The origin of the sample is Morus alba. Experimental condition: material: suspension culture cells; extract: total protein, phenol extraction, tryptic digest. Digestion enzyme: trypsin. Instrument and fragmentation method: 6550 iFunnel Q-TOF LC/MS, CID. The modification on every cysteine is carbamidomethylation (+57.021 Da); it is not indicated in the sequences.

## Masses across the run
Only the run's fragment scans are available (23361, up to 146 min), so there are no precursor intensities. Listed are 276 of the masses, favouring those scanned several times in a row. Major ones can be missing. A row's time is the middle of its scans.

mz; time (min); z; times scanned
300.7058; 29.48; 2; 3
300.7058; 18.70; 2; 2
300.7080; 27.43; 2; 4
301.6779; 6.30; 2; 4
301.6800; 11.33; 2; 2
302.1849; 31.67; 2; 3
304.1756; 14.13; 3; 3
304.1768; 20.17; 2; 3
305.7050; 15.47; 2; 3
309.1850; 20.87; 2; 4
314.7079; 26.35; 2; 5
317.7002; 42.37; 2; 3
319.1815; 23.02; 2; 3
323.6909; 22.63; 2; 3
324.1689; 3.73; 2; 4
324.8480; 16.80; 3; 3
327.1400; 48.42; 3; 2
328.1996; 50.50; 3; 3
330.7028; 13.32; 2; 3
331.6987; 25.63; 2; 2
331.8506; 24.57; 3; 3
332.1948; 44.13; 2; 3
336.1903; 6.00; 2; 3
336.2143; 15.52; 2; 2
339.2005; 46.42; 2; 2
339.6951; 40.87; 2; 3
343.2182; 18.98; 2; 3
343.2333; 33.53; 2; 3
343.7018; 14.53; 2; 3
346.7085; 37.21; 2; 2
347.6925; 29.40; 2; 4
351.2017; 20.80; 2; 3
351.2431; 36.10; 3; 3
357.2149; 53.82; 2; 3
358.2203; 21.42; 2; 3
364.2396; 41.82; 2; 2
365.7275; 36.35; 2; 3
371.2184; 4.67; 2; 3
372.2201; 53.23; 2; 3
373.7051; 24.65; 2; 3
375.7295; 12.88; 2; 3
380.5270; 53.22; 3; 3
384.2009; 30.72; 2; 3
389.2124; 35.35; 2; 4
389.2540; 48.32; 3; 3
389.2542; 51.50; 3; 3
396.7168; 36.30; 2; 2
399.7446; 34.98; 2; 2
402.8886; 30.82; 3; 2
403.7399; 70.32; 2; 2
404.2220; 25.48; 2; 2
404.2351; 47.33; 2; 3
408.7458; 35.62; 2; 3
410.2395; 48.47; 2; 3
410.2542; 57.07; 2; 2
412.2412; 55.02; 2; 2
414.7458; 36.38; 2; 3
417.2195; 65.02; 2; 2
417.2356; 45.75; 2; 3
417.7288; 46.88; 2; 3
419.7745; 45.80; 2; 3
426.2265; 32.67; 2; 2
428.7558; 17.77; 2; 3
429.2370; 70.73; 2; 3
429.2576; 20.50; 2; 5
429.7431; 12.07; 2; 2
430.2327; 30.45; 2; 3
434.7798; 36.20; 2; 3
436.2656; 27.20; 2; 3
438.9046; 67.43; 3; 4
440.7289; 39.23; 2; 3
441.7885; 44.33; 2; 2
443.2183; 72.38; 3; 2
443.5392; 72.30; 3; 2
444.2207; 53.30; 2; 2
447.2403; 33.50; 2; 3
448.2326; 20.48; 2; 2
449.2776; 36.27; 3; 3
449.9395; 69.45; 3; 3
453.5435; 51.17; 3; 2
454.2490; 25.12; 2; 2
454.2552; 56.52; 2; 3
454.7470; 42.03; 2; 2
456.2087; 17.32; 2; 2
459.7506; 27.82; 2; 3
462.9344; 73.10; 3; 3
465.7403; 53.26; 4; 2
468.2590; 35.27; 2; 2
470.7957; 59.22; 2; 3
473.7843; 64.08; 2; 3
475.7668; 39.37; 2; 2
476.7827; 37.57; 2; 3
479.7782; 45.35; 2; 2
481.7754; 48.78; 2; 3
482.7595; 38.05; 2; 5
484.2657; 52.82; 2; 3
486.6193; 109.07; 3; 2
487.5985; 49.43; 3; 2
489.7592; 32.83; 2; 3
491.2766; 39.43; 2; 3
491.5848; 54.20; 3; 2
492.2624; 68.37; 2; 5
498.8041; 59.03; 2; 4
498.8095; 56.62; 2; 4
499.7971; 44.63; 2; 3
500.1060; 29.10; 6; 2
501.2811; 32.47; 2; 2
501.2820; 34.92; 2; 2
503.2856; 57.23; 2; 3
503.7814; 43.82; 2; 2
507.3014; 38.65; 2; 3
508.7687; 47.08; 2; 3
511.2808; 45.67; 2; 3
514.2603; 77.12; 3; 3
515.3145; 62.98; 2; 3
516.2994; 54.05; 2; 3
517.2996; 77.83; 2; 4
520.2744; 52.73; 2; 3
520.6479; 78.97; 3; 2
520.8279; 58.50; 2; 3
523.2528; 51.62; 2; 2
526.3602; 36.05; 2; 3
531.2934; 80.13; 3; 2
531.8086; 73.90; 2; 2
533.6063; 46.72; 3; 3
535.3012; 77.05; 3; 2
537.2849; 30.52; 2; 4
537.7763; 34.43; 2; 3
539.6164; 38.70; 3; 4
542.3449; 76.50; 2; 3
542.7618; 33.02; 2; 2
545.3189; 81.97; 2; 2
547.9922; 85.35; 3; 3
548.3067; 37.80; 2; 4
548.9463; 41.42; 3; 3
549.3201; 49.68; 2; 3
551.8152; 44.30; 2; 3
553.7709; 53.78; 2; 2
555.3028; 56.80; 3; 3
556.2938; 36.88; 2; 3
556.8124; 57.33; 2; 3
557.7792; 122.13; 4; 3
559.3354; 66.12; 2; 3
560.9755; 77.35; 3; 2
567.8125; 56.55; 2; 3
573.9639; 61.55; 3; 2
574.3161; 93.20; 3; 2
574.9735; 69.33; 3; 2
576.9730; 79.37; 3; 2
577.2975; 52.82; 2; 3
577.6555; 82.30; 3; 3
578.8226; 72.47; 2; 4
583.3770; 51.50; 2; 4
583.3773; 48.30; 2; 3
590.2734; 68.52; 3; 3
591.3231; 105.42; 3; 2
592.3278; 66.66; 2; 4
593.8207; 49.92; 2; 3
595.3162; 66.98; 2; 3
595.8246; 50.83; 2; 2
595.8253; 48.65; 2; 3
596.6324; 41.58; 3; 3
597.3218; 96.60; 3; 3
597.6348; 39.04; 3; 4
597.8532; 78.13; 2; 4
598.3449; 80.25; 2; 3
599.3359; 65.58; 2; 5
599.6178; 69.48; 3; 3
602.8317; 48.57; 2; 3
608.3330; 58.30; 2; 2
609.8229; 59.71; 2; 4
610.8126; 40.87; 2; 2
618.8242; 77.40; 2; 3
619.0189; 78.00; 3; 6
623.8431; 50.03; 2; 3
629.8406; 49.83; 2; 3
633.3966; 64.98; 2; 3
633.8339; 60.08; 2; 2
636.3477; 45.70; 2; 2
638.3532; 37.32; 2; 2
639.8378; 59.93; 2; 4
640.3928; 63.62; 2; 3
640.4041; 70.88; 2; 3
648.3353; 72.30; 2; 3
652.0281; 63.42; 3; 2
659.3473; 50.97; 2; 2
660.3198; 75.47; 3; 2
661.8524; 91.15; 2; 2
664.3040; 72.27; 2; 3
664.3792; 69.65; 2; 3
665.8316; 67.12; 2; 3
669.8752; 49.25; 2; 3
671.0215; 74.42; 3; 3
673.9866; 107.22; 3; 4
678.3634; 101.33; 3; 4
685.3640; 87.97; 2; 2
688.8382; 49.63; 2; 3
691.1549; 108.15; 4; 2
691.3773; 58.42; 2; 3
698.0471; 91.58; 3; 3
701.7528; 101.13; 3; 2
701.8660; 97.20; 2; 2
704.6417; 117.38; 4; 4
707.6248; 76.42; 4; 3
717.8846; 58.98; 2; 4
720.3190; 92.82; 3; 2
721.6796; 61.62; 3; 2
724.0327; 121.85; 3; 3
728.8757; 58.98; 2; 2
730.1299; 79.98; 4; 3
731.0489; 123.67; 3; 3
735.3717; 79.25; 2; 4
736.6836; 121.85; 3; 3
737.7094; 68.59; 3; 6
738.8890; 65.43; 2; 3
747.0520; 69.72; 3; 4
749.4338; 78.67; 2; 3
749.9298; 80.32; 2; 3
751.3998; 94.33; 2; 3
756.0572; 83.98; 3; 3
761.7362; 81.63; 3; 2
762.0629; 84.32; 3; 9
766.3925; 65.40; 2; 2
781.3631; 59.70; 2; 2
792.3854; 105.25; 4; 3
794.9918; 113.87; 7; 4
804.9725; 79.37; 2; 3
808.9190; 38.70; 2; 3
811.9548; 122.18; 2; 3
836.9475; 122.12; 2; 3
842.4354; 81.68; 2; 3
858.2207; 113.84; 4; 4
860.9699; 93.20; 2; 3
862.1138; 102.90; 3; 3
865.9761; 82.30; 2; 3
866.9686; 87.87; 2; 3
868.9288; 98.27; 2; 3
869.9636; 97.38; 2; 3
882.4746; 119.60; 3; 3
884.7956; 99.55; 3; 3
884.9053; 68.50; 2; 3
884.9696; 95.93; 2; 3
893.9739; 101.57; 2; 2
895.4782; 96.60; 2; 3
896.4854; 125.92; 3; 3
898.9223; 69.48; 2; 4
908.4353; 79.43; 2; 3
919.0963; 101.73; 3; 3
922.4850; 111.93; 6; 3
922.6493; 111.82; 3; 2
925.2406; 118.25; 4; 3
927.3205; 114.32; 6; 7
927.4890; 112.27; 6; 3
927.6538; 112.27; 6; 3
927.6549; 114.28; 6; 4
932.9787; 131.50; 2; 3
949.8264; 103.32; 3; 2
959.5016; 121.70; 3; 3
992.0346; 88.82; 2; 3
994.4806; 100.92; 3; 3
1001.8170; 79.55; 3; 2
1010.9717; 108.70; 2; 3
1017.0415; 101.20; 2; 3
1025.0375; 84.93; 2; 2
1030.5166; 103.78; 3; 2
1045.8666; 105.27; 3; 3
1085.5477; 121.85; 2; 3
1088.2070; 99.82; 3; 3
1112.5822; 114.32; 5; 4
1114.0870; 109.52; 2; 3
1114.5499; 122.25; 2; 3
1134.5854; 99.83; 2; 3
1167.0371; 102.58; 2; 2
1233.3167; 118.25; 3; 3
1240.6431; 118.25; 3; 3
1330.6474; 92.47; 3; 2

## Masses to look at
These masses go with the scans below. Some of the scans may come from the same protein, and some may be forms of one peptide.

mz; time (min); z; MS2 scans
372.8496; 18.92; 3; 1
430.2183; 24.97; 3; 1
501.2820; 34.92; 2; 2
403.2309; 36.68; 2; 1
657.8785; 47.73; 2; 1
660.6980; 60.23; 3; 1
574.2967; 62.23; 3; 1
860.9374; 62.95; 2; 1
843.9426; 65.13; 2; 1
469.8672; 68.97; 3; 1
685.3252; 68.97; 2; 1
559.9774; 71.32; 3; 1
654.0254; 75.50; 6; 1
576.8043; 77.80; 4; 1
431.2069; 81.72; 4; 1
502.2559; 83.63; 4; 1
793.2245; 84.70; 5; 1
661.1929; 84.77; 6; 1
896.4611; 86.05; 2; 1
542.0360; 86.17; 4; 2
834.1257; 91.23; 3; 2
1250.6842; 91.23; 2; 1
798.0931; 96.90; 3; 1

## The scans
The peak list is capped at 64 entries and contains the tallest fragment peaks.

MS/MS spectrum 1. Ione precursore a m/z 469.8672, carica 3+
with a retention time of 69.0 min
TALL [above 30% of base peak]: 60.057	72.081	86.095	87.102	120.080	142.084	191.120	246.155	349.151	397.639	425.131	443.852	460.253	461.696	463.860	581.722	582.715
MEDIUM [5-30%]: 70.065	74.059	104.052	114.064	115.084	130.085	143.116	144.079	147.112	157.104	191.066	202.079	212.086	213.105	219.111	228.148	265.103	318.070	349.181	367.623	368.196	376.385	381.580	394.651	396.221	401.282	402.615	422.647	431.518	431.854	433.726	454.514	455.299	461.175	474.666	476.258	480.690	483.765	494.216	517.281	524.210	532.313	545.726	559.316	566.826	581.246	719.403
Suggested sequence: DAFSGFGEVVDAR, carrying a calcium ion in place of two protons (+37.947 Da) at an undetermined site
Confidence: uncertain, 40%
Next best: none
Protein: Glycine-rich RNA-binding protein 2 (L484_002067, W9R7J8, Morus notabilis), if the peptide is right
Explained peaks: imm. V at 72.08; imm. F at 120.08; y(2)-H2O at 228.15; y(2) at 246.16; y(4) at 460.25; parent-H2O(3+) at 463.86; y(9)(2+) at 494.22; y(5) at 559.32

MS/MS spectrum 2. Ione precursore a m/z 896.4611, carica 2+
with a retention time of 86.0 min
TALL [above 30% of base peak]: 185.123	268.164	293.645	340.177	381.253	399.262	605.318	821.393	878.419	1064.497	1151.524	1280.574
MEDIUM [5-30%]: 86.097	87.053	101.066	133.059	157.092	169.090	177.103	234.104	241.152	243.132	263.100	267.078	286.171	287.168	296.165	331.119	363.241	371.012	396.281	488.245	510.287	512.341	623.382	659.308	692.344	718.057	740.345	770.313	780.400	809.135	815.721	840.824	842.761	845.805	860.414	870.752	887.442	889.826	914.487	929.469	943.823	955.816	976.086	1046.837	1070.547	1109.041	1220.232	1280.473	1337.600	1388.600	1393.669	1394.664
Suggested sequence: ALTLIESWGESTSELR
Confidence: secure, 99%
Next best: none
Protein: TOM1-like protein 2 (L484_019679, W9QN04, Morus notabilis)
Explained peaks: imm. L/I at 86.10; internal IE at 243.13; b(3)-H2O at 268.16; b(3) at 286.17; b(4)-H2O at 381.25; b(4) at 399.26; b(5) at 512.34; y(5) at 605.32; b(6)-H2O at 623.38; y(6) at 692.34; y(7) at 821.39; y(8)-H2O at 860.41; y(8) at 878.42; parent-H2O(2+) at 887.44; b(8) at 914.49; y(9) at 1064.50; y(10) at 1151.52; y(11) at 1280.57; y(12) at 1393.67; y(12) isotope at 1394.66

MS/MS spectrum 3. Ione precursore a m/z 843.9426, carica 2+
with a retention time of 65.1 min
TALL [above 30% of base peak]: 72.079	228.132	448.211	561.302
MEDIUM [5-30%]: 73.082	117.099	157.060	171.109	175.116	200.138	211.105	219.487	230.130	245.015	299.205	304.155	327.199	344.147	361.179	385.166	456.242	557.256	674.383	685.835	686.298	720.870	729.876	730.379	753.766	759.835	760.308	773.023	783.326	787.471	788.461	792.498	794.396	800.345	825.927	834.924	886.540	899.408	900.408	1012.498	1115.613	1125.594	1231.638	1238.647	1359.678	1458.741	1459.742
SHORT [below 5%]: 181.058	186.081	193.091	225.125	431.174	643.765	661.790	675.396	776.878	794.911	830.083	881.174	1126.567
Suggested sequence: VEVEDGRVLQ(deam)ISGER
Confidence: probable, 95%
Next best: none
Protein: SHSP domain-containing protein (L484_006032, W9QZV2, Morus notabilis)
Explained peaks: imm. V at 72.08; imm. V isotope at 73.08; y(1) at 175.12; b(2)-H2O at 211.11; y(2) at 304.16; y(3) at 361.18; y(4) at 448.21; y(5) at 561.30; y(13)-H2O(2+) at 720.87; y(13)(2+) at 729.88; y(13)(2+) isotope at 730.38; y(14)(2+) at 794.40; parent-H2O(2+) at 834.92; y(10) at 1115.61; b(10) at 1126.57; y(12) at 1359.68; y(13) at 1458.74; y(13) isotope at 1459.74

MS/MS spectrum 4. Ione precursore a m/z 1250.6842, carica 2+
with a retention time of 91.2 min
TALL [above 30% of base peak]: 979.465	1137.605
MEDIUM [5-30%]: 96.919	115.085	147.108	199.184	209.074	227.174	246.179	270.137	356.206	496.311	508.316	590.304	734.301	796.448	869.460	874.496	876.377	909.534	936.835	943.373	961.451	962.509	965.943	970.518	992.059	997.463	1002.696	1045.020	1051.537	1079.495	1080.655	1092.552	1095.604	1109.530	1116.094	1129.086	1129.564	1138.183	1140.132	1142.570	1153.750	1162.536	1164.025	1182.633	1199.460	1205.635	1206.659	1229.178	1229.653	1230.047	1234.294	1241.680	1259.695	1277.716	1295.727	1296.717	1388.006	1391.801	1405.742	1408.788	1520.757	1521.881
Suggested sequence: unknown

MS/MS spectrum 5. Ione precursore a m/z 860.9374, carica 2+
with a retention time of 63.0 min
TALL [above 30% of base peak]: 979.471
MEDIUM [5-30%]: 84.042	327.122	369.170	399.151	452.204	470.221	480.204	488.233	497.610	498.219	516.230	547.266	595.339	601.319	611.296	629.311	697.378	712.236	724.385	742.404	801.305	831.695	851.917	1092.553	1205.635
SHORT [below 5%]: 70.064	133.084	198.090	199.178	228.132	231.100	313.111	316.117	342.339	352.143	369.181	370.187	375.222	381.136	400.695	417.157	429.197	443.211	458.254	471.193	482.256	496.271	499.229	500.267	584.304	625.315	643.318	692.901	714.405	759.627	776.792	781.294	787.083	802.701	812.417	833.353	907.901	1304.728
Suggested sequence: EGETVLLPEYGGTEVK
Confidence: probable, 90%
Next best: none
Protein: Protein groES (L484_013551, W9R2W1, Morus notabilis)
Explained peaks: imm. P at 70.06; b(3) at 316.12; y(3) at 375.22; b(4)-H2O at 399.15; b(4) at 417.16; y(4)-H2O at 458.25; a(5) at 488.23; b(5)-H2O at 498.22; b(5) at 516.23; a(6) at 601.32; b(6)-H2O at 611.30; b(6) at 629.31; a(7) at 714.41; b(7)-H2O at 724.39; b(7) at 742.40; parent-H2O(2+) at 851.92; y(9) at 979.47; y(10) at 1092.55; y(11) at 1205.64

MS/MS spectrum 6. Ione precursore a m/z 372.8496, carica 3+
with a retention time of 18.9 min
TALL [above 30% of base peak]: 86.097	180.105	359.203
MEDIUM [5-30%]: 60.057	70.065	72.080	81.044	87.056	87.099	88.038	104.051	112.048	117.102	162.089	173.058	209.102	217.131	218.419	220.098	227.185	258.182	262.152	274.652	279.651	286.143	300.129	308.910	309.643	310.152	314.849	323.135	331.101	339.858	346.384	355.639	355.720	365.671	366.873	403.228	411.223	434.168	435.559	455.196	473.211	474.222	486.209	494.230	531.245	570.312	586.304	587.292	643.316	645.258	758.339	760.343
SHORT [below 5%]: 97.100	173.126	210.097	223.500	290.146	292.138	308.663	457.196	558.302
Suggested sequence: AHTYLGDPSR
Confidence: probable, 90%
Next best: none
Protein: Acetolactate synthase (L484_001099, W9R5V6, Morus notabilis)
Explained peaks: imm. P at 70.07; imm. L/I at 86.10; imm. D at 88.04; y(3)(2+) at 180.11; b(2) at 209.10; y(2) at 262.15; b(3)-H2O at 292.14; b(3) at 310.15; y(3) at 359.20; b(4)-H2O at 455.20; y(4)-NH3 at 457.20; b(4) at 473.21; y(4) at 474.22; y(5) at 531.25; a(5) at 558.30; b(5) at 586.30; b(6) at 643.32; b(7) at 758.34

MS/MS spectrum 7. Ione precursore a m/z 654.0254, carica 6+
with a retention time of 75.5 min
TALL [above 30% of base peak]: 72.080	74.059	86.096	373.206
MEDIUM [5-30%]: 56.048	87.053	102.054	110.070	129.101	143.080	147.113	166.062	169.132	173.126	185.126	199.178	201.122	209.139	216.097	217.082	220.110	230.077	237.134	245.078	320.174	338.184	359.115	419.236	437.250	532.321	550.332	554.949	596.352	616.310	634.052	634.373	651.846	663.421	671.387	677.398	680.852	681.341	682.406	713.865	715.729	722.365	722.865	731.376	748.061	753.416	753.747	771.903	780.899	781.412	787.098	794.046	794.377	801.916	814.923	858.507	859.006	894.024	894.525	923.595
Suggested sequence: VHTVLISTQHDETVTNDEIAADLKEHVIKPVIPEK
Confidence: probable, 85%
Next best: none
Protein: S-adenosylmethionine synthase (L484_025140, W9RAW2, Morus notabilis)
Explained peaks: imm. V at 72.08; y(1)(2+) at 74.06; imm. L/I at 86.10; imm. E at 102.05; imm. H at 110.07; y(1)-H2O at 129.10; internal AA at 143.08; y(1) at 147.11; internal IA at 185.13; internal TV at 201.12; a(2) at 209.14; internal TN at 216.10; internal DE-CO at 217.08; internal ND at 230.08; b(2) at 237.13; internal DE at 245.08; b(3)-H2O at 320.17; b(3) at 338.18; y(3) at 373.21; b(4)-H2O at 419.24; b(4) at 437.25; b(5)-H2O at 532.32; b(5) at 550.33; y(16)(3+) at 596.35; y(17)(3+) at 634.05; b(6) at 663.42; b(12)(2+) at 680.85; y(6) at 682.41; b(13)-H2O(2+) at 722.37; b(13)-NH3(2+) at 722.87; b(13)(2+) at 731.38; y(20)(3+) at 753.42; y(20)(3+) isotope at 753.75; b(14)-H2O(2+) at 771.90; b(14)(2+) at 780.90; y(21)(3+) at 787.10; y(15)(2+) at 858.51; y(15)(2+) isotope at 859.01; y(16)(2+) at 894.02; y(16)(2+) isotope at 894.53; y(8) at 923.60

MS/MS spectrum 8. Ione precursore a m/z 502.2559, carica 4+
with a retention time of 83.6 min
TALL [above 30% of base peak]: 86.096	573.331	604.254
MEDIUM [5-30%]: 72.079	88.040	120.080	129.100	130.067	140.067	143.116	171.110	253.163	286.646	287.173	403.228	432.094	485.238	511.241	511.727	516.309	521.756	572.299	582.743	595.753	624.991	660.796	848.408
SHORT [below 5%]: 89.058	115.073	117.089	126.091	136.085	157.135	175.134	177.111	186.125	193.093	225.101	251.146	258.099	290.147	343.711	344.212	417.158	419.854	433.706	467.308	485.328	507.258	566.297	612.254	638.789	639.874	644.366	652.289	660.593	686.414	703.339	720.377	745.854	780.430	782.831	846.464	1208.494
Suggested sequence: DYHLYREDDILGILRD
Confidence: secure, 99%
Next best: none
Protein: Protein groES (L484_013551, W9R2W1, Morus notabilis)
Explained peaks: imm. L/I at 86.10; a(1) at 88.04; y(5)(2+) at 287.17; y(2) at 290.15; y(6)(2+) at 343.71; y(3) at 403.23; y(4) at 516.31; y(5) at 573.33; b(9)(2+) at 604.25; b(15)(3+) at 624.99; b(10)-NH3(2+) at 652.29; b(10)(2+) at 660.80; y(6) at 686.41; b(12)(2+) at 745.85; b(6) at 848.41

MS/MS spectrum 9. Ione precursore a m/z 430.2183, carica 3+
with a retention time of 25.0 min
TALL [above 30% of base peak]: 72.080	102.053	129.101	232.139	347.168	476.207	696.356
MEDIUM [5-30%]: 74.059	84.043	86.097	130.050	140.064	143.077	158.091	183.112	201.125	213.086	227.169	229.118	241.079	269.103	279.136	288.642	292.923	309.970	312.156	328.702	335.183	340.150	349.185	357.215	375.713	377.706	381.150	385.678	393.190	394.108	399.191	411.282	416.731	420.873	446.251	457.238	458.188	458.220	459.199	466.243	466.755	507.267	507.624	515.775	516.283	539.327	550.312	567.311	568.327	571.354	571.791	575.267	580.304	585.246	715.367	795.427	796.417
Suggested sequence: EEVKVEVEDGR
Confidence: secure, 99%
Next best: none
Protein: SHSP domain-containing protein (L484_006032, W9QZV2, Morus notabilis)
Explained peaks: imm. V at 72.08; imm. E-H2O at 84.04; a(1) at 102.05; y(1)-NH3 at 158.09; internal EV at 229.12; y(2) at 232.14; b(2)-H2O at 241.08; y(5)-H2O(2+) at 279.14; b(3)-H2O at 340.15; y(3) at 347.17; y(7)-H2O(2+) at 393.19; y(8)-H2O(2+) at 457.24; y(4)-H2O at 458.19; y(8)(2+) at 466.24; y(4) at 476.21; y(9)-NH3(2+) at 507.27; y(9)(2+) at 515.78; b(5)-H2O at 567.31; y(10)-NH3(2+) at 571.79; y(5) at 575.27; y(10)(2+) at 580.30; b(6)-H2O at 696.36; b(7)-H2O at 795.43; b(7)-NH3 at 796.42

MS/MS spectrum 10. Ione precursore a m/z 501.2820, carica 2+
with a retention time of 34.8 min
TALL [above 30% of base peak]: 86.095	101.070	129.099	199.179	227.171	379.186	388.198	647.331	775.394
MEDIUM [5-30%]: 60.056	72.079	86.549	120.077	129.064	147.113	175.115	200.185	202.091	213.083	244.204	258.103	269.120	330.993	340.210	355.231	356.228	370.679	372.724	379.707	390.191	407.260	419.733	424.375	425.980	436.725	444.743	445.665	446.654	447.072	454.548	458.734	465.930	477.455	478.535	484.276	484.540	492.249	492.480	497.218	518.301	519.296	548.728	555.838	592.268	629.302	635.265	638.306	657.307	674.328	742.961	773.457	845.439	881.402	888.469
Suggested sequence: LLQETIER
Confidence: probable, 85%
Next best: none
Protein: Golgin candidate 5 (L484_026219, W9RUW8, Morus notabilis)
Explained peaks: imm. L/I at 86.10; imm. Q at 101.07; y(1) at 175.12; a(2) at 199.18; b(2) at 227.17; b(3) at 355.23; y(6)-H2O(2+) at 379.19; y(6)(2+) at 388.20; y(7)(2+) at 444.74; b(4) at 484.28; y(4) at 518.30; y(5) at 647.33; y(6) at 775.39; y(7) at 888.47

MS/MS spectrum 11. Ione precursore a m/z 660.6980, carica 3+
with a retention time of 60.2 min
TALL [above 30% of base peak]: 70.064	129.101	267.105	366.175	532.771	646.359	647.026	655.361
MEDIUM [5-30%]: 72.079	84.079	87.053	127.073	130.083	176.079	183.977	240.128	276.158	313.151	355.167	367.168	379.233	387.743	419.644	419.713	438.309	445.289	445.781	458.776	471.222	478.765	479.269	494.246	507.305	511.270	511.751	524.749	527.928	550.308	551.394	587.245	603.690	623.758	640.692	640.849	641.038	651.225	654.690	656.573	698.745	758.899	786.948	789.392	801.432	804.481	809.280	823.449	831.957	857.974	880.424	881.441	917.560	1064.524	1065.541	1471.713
Suggested sequence: none found

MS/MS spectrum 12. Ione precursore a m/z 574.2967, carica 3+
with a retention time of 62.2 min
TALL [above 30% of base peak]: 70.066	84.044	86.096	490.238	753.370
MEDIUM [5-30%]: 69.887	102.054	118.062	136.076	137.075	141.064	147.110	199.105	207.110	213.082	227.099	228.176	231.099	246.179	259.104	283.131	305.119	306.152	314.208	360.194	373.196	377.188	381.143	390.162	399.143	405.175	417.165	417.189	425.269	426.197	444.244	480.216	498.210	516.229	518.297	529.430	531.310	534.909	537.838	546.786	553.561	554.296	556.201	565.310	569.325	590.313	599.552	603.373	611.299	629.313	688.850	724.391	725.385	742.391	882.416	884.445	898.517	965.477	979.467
Same neutral mass as scan 5, in a different charge state. The peaks in common include that scan's b(4), b(5), b(6), b(7) and y(9).
Suggested sequence: EGETVLLPEYGGTEVK
Confidence: secure, 99%
Next best: none
Protein: Protein groES (L484_013551, W9R2W1, Morus notabilis)
Explained peaks: imm. P at 70.07; imm. E-H2O at 84.04; imm. L/I at 86.10; a(1) at 102.05; imm. Y at 136.08; y(1) at 147.11; internal ET at 231.10; y(2) at 246.18; internal TVL at 314.21; y(7)(2+) at 377.19; internal PEY at 390.16; b(4) at 417.17; y(9)(2+) at 490.24; b(5)-H2O at 498.21; b(5) at 516.23; y(10)(2+) at 546.79; y(6) at 590.31; b(6)-H2O at 611.30; b(6) at 629.31; b(7)-H2O at 724.39; b(7) at 742.39; y(7) at 753.37; y(8) at 882.42; y(9) at 979.47

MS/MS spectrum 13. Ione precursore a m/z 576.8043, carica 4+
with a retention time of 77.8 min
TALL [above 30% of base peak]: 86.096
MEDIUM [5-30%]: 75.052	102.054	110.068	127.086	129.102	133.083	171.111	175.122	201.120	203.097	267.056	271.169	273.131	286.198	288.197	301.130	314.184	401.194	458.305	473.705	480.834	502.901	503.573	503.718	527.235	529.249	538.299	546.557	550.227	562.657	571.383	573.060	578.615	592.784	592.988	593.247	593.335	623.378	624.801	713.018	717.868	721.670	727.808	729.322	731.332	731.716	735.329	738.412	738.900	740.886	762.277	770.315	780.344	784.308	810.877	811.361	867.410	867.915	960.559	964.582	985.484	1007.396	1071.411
Suggested sequence: LGDKDYHLYREDDILGILR
Confidence: probable, 90%
Next best: none
Protein: Protein groES (L484_013551, W9R2W1, Morus notabilis)
Explained peaks: imm. L/I at 86.10; imm. E at 102.05; b(2) at 171.11; y(1) at 175.12; y(5)(2+) at 286.20; y(2) at 288.20; y(4) at 458.31; y(13)(3+) at 538.30; y(5) at 571.38; b(14)(3+) at 578.62; y(12)(2+) at 738.41; b(13)(2+) at 810.88; b(7)-H2O at 811.36; b(14)(2+) at 867.41; b(14)(2+) isotope at 867.92

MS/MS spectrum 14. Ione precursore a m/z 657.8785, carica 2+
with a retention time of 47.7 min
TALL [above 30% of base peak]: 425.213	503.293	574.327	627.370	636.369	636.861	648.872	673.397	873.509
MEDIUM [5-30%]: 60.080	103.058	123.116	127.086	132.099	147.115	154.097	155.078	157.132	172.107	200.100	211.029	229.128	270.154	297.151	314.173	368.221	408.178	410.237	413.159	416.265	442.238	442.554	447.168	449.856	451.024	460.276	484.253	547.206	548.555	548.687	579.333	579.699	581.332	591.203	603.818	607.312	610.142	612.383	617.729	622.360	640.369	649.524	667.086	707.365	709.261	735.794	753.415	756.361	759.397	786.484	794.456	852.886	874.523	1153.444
Suggested sequence: QAAK(carb)SIVASGLAR
Confidence: probable, 90%
Next best: none
Protein: S-adenosylmethionine synthase (L484_025140, W9RAW2, Morus notabilis)
Explained peaks: a(2) at 172.11; b(2) at 200.10; y(2)-NH3 at 229.13; y(4) at 416.27; b(4)-NH3 at 425.21; b(4) at 442.24; y(5) at 503.29; y(6) at 574.33; parent-H2O(2+) at 648.87; y(7) at 673.40; y(8) at 786.48; b(8)-H2O at 794.46; y(9) at 873.51

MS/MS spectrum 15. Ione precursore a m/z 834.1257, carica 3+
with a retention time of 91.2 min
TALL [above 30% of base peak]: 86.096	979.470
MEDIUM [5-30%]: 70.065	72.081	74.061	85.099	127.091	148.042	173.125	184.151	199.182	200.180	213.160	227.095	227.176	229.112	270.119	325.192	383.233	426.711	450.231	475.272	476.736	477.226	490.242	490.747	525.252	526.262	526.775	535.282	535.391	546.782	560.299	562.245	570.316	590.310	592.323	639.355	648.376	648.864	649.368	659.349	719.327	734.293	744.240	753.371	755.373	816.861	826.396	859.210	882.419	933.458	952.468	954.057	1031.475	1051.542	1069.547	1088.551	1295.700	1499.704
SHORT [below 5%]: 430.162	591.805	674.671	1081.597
Suggested sequence: LIPATLK(carb)EGETVLLPEYGGTEVK
Confidence: outside chance, 35%
Next best: none
Protein: Protein groES (L484_013551, W9R2W1, Morus notabilis), if the peptide is right
Explained peaks: imm. P at 70.07; imm. V at 72.08; y(1)(2+) at 74.06; imm. L/I at 86.10; a(2) at 199.18; internal VL at 213.16; b(2) at 227.18; b(9)-NH3(2+) at 475.27; y(9)(2+) at 490.24; y(9)(2+) isotope at 490.75; y(10)(2+) at 546.78; y(6) at 590.31; b(12)-H2O(2+) at 639.36; b(12)(2+) at 648.38; y(7) at 753.37; y(8) at 882.42; y(9) at 979.47; b(12) at 1295.70

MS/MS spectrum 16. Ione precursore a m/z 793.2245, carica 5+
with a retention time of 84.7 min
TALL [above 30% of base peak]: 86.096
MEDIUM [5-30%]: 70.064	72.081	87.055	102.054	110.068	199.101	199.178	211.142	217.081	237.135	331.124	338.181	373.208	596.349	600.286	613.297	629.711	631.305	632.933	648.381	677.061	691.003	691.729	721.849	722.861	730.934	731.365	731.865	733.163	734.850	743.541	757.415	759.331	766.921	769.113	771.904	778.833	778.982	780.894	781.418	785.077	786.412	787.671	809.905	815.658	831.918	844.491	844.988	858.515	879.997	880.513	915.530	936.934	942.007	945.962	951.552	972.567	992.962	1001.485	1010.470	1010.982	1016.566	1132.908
Suggested sequence: VHTVLISTQHDETVTNDEIAADLK(carb)EHVIKPVIPEK
Confidence: outside chance, 20%
Next best: VHTVLISTQHDETVTNDEIAADLKEHVIK(carb)PVIPEK - outside chance, 10%; VHTVLISTQHDETVTNDEIAADLKEHVIKPVIPEK(carb) - outside chance, 5%
Same sequence; the site is what is uncertain.
Protein: S-adenosylmethionine synthase (L484_025140, W9RAW2, Morus notabilis), if the peptide is right
Explained peaks (best match): imm. P at 70.06; imm. V at 72.08; imm. L/I at 86.10; imm. N at 87.06; imm. E at 102.05; internal IP at 211.14; b(2) at 237.14; internal TND at 331.12; b(3) at 338.18; y(3) at 373.21; y(17)(3+) at 648.38; b(13)-NH3(2+) at 722.86; b(13)(2+) at 731.37; b(14)-H2O(2+) at 771.90; b(14)(2+) at 780.89; y(14)(2+) at 844.49; y(15)(2+) at 880.00; y(16)(2+) at 915.53; b(17)(2+) at 945.96; b(18)-H2O(2+) at 1001.49; b(18)(2+) at 1010.47

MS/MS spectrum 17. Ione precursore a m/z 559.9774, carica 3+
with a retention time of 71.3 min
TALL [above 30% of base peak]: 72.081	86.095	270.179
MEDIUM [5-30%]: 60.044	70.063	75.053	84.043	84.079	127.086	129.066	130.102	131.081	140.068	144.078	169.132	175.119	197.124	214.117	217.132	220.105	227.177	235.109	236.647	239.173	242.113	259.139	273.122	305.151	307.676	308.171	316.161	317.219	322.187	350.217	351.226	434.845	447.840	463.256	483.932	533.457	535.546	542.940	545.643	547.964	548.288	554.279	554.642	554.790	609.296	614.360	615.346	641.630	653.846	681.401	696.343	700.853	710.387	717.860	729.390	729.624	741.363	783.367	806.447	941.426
Suggested sequence: unassigned

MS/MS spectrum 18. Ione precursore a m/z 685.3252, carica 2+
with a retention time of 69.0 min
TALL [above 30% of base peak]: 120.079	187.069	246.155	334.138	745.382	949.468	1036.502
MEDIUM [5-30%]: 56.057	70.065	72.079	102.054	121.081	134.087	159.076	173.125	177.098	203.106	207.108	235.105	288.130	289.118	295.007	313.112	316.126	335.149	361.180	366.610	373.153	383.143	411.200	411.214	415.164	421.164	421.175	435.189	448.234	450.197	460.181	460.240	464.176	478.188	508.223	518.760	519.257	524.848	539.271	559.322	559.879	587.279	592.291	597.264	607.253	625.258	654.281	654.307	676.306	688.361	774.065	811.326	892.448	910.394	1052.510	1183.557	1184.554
Suggested sequence: DAFSGFGEVVDAR
Confidence: secure, 99%
Next best: none
Protein: Glycine-rich RNA-binding protein 2 (L484_002067, W9R7J8, Morus notabilis)
Explained peaks: imm. V at 72.08; imm. E at 102.05; imm. F at 120.08; imm. F isotope at 121.08; a(2) at 159.08; b(2) at 187.07; internal FS at 235.11; y(2) at 246.16; b(3)-H2O at 316.13; b(3) at 334.14; y(3) at 361.18; b(4) at 421.18; a(5) at 450.20; b(5)-H2O at 460.18; b(5) at 478.19; y(10)(2+) at 518.76; y(5) at 559.32; y(11)(2+) at 592.29; a(6) at 597.26; b(6)-H2O at 607.25; b(6) at 625.26; parent-H2O(2+) at 676.31; y(6) at 688.36; y(7) at 745.38; b(8) at 811.33; y(8) at 892.45; b(9) at 910.39; y(9) at 949.47; y(10) at 1036.50; y(11) at 1183.56

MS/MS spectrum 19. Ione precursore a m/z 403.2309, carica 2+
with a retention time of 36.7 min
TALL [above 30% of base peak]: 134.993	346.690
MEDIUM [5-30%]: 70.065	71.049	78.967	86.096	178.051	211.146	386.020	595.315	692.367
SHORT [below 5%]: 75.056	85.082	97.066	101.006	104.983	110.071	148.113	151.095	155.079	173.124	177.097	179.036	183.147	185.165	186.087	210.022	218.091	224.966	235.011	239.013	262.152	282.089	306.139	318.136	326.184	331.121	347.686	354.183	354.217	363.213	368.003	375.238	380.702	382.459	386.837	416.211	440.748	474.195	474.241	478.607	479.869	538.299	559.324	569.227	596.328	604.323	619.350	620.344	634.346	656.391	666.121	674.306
Suggested sequence: LPGYLSR
Confidence: secure, 98%
Next best: none
Protein: Acetolactate synthase (L484_001099, W9R5V6, Morus notabilis)
Explained peaks: imm. P at 70.07; imm. L/I at 86.10; a(2) at 183.15; b(2) at 211.15; y(2) at 262.15; y(6)(2+) at 346.69; y(3) at 375.24; y(4) at 538.30; y(5) at 595.32; y(6) at 692.37

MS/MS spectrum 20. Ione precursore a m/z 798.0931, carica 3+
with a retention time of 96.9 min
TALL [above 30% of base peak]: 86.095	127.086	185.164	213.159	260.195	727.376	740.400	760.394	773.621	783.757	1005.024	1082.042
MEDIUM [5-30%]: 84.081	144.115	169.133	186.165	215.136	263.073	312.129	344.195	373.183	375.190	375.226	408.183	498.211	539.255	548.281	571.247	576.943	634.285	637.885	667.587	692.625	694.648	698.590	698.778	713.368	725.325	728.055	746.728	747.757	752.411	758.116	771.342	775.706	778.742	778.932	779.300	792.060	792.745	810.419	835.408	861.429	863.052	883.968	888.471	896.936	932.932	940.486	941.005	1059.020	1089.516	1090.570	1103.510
Suggested sequence: IVK(carb)ENFDFRPGM(ox)IAINLDLK
Confidence: outside chance, 35%
Next best: none
Protein: S-adenosylmethionine synthase (L484_025140, W9RAW2, Morus notabilis), if the peptide is right
Explained peaks: imm. K-NH3 at 84.08; imm. L/I at 86.10; a(2) at 185.16; b(2) at 213.16; y(2) at 260.20; y(3) at 375.23; y(18)(3+) at 727.38; y(13)(2+) at 752.41; y(19)(3+) at 760.39; y(16)(2+) at 940.49; y(17)(2+) at 1005.02; y(18)-NH3(2+) at 1082.04; y(18)(2+) at 1090.57

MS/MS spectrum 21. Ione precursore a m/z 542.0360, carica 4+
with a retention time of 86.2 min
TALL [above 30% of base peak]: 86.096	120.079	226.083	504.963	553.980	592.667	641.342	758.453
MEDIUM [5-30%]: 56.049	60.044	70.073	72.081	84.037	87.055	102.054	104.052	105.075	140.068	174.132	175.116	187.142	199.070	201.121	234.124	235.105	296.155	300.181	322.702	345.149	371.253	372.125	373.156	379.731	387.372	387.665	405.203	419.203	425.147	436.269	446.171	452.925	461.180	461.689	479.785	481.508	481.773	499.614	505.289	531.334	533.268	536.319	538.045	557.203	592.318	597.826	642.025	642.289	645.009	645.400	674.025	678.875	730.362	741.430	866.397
Suggested sequence: ENFDFRPGM(ox)IAINLDLKR
Confidence: probable, 95%
Next best: none
Protein: S-adenosylmethionine synthase (L484_025140, W9RAW2, Morus notabilis)
Explained peaks: imm. L/I at 86.10; imm. N at 87.06; a(1) at 102.05; imm. M at 104.05; imm. F at 120.08; y(1) at 175.12; b(2)-H2O at 226.08; y(5)(2+) at 322.70; b(3)-H2O at 373.16; y(6)(2+) at 379.73; internal DFR at 419.20; y(7)(2+) at 436.27; y(12)(3+) at 452.93; y(13)(3+) at 504.96; y(4) at 531.33; y(14)(3+) at 553.98; y(15)(3+) at 592.32; y(16)(3+) at 641.34; y(12)(2+) at 678.88; y(6)-NH3 at 741.43; y(6) at 758.45; b(15)-H2O(2+) at 866.40

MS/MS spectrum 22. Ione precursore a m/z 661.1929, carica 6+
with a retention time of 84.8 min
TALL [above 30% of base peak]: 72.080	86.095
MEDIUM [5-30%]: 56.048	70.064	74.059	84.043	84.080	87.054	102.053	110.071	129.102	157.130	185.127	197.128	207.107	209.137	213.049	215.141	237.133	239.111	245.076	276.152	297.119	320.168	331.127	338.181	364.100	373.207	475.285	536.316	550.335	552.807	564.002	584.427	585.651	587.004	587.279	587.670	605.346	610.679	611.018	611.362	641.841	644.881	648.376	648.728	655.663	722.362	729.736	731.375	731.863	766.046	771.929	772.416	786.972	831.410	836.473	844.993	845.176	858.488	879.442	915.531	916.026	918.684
Suggested sequence: VHTVLISTQHDETVTNDEIAADLK(carb)EHVIKPVIPEK
Confidence: outside chance, 35%
Next best: none
Protein: S-adenosylmethionine synthase (L484_025140, W9RAW2, Morus notabilis), if the peptide is right
Explained peaks: imm. P at 70.06; imm. V at 72.08; y(1)(2+) at 74.06; imm. E-H2O at 84.04; imm. K-NH3 at 84.08; imm. L/I at 86.10; imm. N at 87.05; imm. E at 102.05; imm. H at 110.07; y(1)-H2O at 129.10; internal IA at 185.13; internal PV at 197.13; a(2) at 209.14; b(2) at 237.13; internal HT at 239.11; internal DE at 245.08; y(2) at 276.15; b(3)-H2O at 320.17; b(3) at 338.18; y(3) at 373.21; b(5) at 550.34; y(15)(3+) at 587.00; y(16)(3+) at 610.68; y(16)(3+) isotope at 611.02; y(11)(2+) at 644.88; y(17)(3+) at 648.38; b(13)-H2O(2+) at 722.36; y(19)(3+) at 729.74; b(13)(2+) at 731.38; y(13)(2+) at 786.97; b(15)(2+) at 831.41; b(16)-H2O(2+) at 879.44; y(16)(2+) at 915.53; y(16)(2+) isotope at 916.03

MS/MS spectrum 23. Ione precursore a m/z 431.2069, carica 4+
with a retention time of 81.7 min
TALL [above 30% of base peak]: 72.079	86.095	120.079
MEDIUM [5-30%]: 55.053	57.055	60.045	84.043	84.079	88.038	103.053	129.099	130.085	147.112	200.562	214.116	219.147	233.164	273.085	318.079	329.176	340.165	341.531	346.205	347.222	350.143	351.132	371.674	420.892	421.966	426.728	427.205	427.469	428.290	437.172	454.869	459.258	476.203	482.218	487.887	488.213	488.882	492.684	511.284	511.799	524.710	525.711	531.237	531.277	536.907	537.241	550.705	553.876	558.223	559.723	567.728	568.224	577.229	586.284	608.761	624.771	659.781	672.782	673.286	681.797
Suggested sequence: LFVGGLSFGTDDQSLK with a calcium ion in place of two protons (+37.947 Da); the site is not settled
Confidence: uncertain, 40%
Next best: none
Protein: Glycine-rich RNA-binding protein 2 (L484_002067, W9R7J8, Morus notabilis), if the peptide is right
Explained peaks: imm. S at 60.05; imm. V at 72.08; imm. Q-NH3 at 84.04; imm. K-NH3 at 84.08; imm. L/I at 86.10; imm. D at 88.04; imm. F at 120.08; y(1)-NH3 at 130.09; y(1) at 147.11; internal VGG at 214.12; a(2) at 233.16; y(3) at 347.22; y(9)(2+) at 524.71; y(10)-NH3(2+) at 559.72; y(10)(2+) at 568.22; y(11)(2+) at 624.77; y(13)-H2O(2+) at 672.78; y(13)-NH3(2+) at 673.29; y(13)(2+) at 681.80

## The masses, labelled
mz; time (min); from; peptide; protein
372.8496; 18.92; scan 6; AHTYLGDPSR; Acetolactate synthase (W9R5V6)
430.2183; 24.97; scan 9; EEVKVEVEDGR; SHSP domain-containing protein (W9QZV2)
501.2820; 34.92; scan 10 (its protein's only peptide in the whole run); LLQETIER; Golgin candidate 5 (W9RUW8) (rests on one peptide)
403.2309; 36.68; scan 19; LPGYLSR; Acetolactate synthase (W9R5V6)
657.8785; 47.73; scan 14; QAAK(carb)SIVASGLAR; S-adenosylmethionine synthase (W9RAW2)
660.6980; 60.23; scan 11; no label; -
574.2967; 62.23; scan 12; EGETVLLPEYGGTEVK; Protein groES (W9R2W1)
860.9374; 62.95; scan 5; EGETVLLPEYGGTEVK; Protein groES (W9R2W1)
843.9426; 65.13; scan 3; VEVEDGRVLQ(deam)ISGER; SHSP domain-containing protein (W9QZV2)
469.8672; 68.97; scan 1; DAFSGFGEVVDAR, carrying a calcium ion in place of two protons (+37.947 Da) at an undetermined site (only a guess); Glycine-rich RNA-binding protein 2 (W9R7J8), if the peptide is right
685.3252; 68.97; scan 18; DAFSGFGEVVDAR; Glycine-rich RNA-binding protein 2 (W9R7J8)
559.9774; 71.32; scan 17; no label; -
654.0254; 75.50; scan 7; VHTVLISTQHDETVTNDEIAADLKEHVIKPVIPEK; S-adenosylmethionine synthase (W9RAW2)
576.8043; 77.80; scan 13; LGDKDYHLYREDDILGILR; Protein groES (W9R2W1)
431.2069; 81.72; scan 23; LFVGGLSFGTDDQSLK with a calcium ion in place of two protons (+37.947 Da) (unlocalised) (only a guess); Glycine-rich RNA-binding protein 2 (W9R7J8), if the peptide is right
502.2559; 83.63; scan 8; DYHLYREDDILGILRD; Protein groES (W9R2W1)
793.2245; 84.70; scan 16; VHTVLISTQHDETVTNDEIAADLK(carb)EHVIKPVIPEK (only a guess); S-adenosylmethionine synthase (W9RAW2), if the peptide is right
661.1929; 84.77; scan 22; VHTVLISTQHDETVTNDEIAADLK(carb)EHVIKPVIPEK (only a guess); S-adenosylmethionine synthase (W9RAW2), if the peptide is right
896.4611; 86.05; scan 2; ALTLIESWGESTSELR; TOM1-like protein 2 (W9QN04)
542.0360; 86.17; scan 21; ENFDFRPGM(ox)IAINLDLKR; S-adenosylmethionine synthase (W9RAW2)
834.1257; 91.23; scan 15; LIPATLK(carb)EGETVLLPEYGGTEVK (only a guess); Protein groES (W9R2W1), if the peptide is right
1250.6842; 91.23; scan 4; no label; -
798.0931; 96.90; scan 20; IVK(carb)ENFDFRPGM(ox)IAINLDLK (only a guess); S-adenosylmethionine synthase (W9RAW2), if the peptide is right

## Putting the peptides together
- Scans 3 and 9: 2 peptides of SHSP domain-containing protein (L484_006032, W9QZV2, Morus notabilis). These scans cover residues 64-82 of its 148 residues.
- Scans 5, 8, 12 and 13: 3 peptides of Protein groES (L484_013551, W9R2W1, Morus notabilis). These scans cover residues 62-97 of its 97 residues. Scan 15 may belong here too.
- Scans 6 and 19: 2 peptides of Acetolactate synthase (L484_001099, W9R5V6, Morus notabilis). These scans cover residues 268-274 and 580-589 of its 666 residues.
- Scans 7, 14 and 21: 3 peptides of S-adenosylmethionine synthase (L484_025140, W9RAW2, Morus notabilis). These scans cover residues 188-222, 288-300 and 339-356 of its 393 residues. Scans 16, 20 and 22 may belong here too.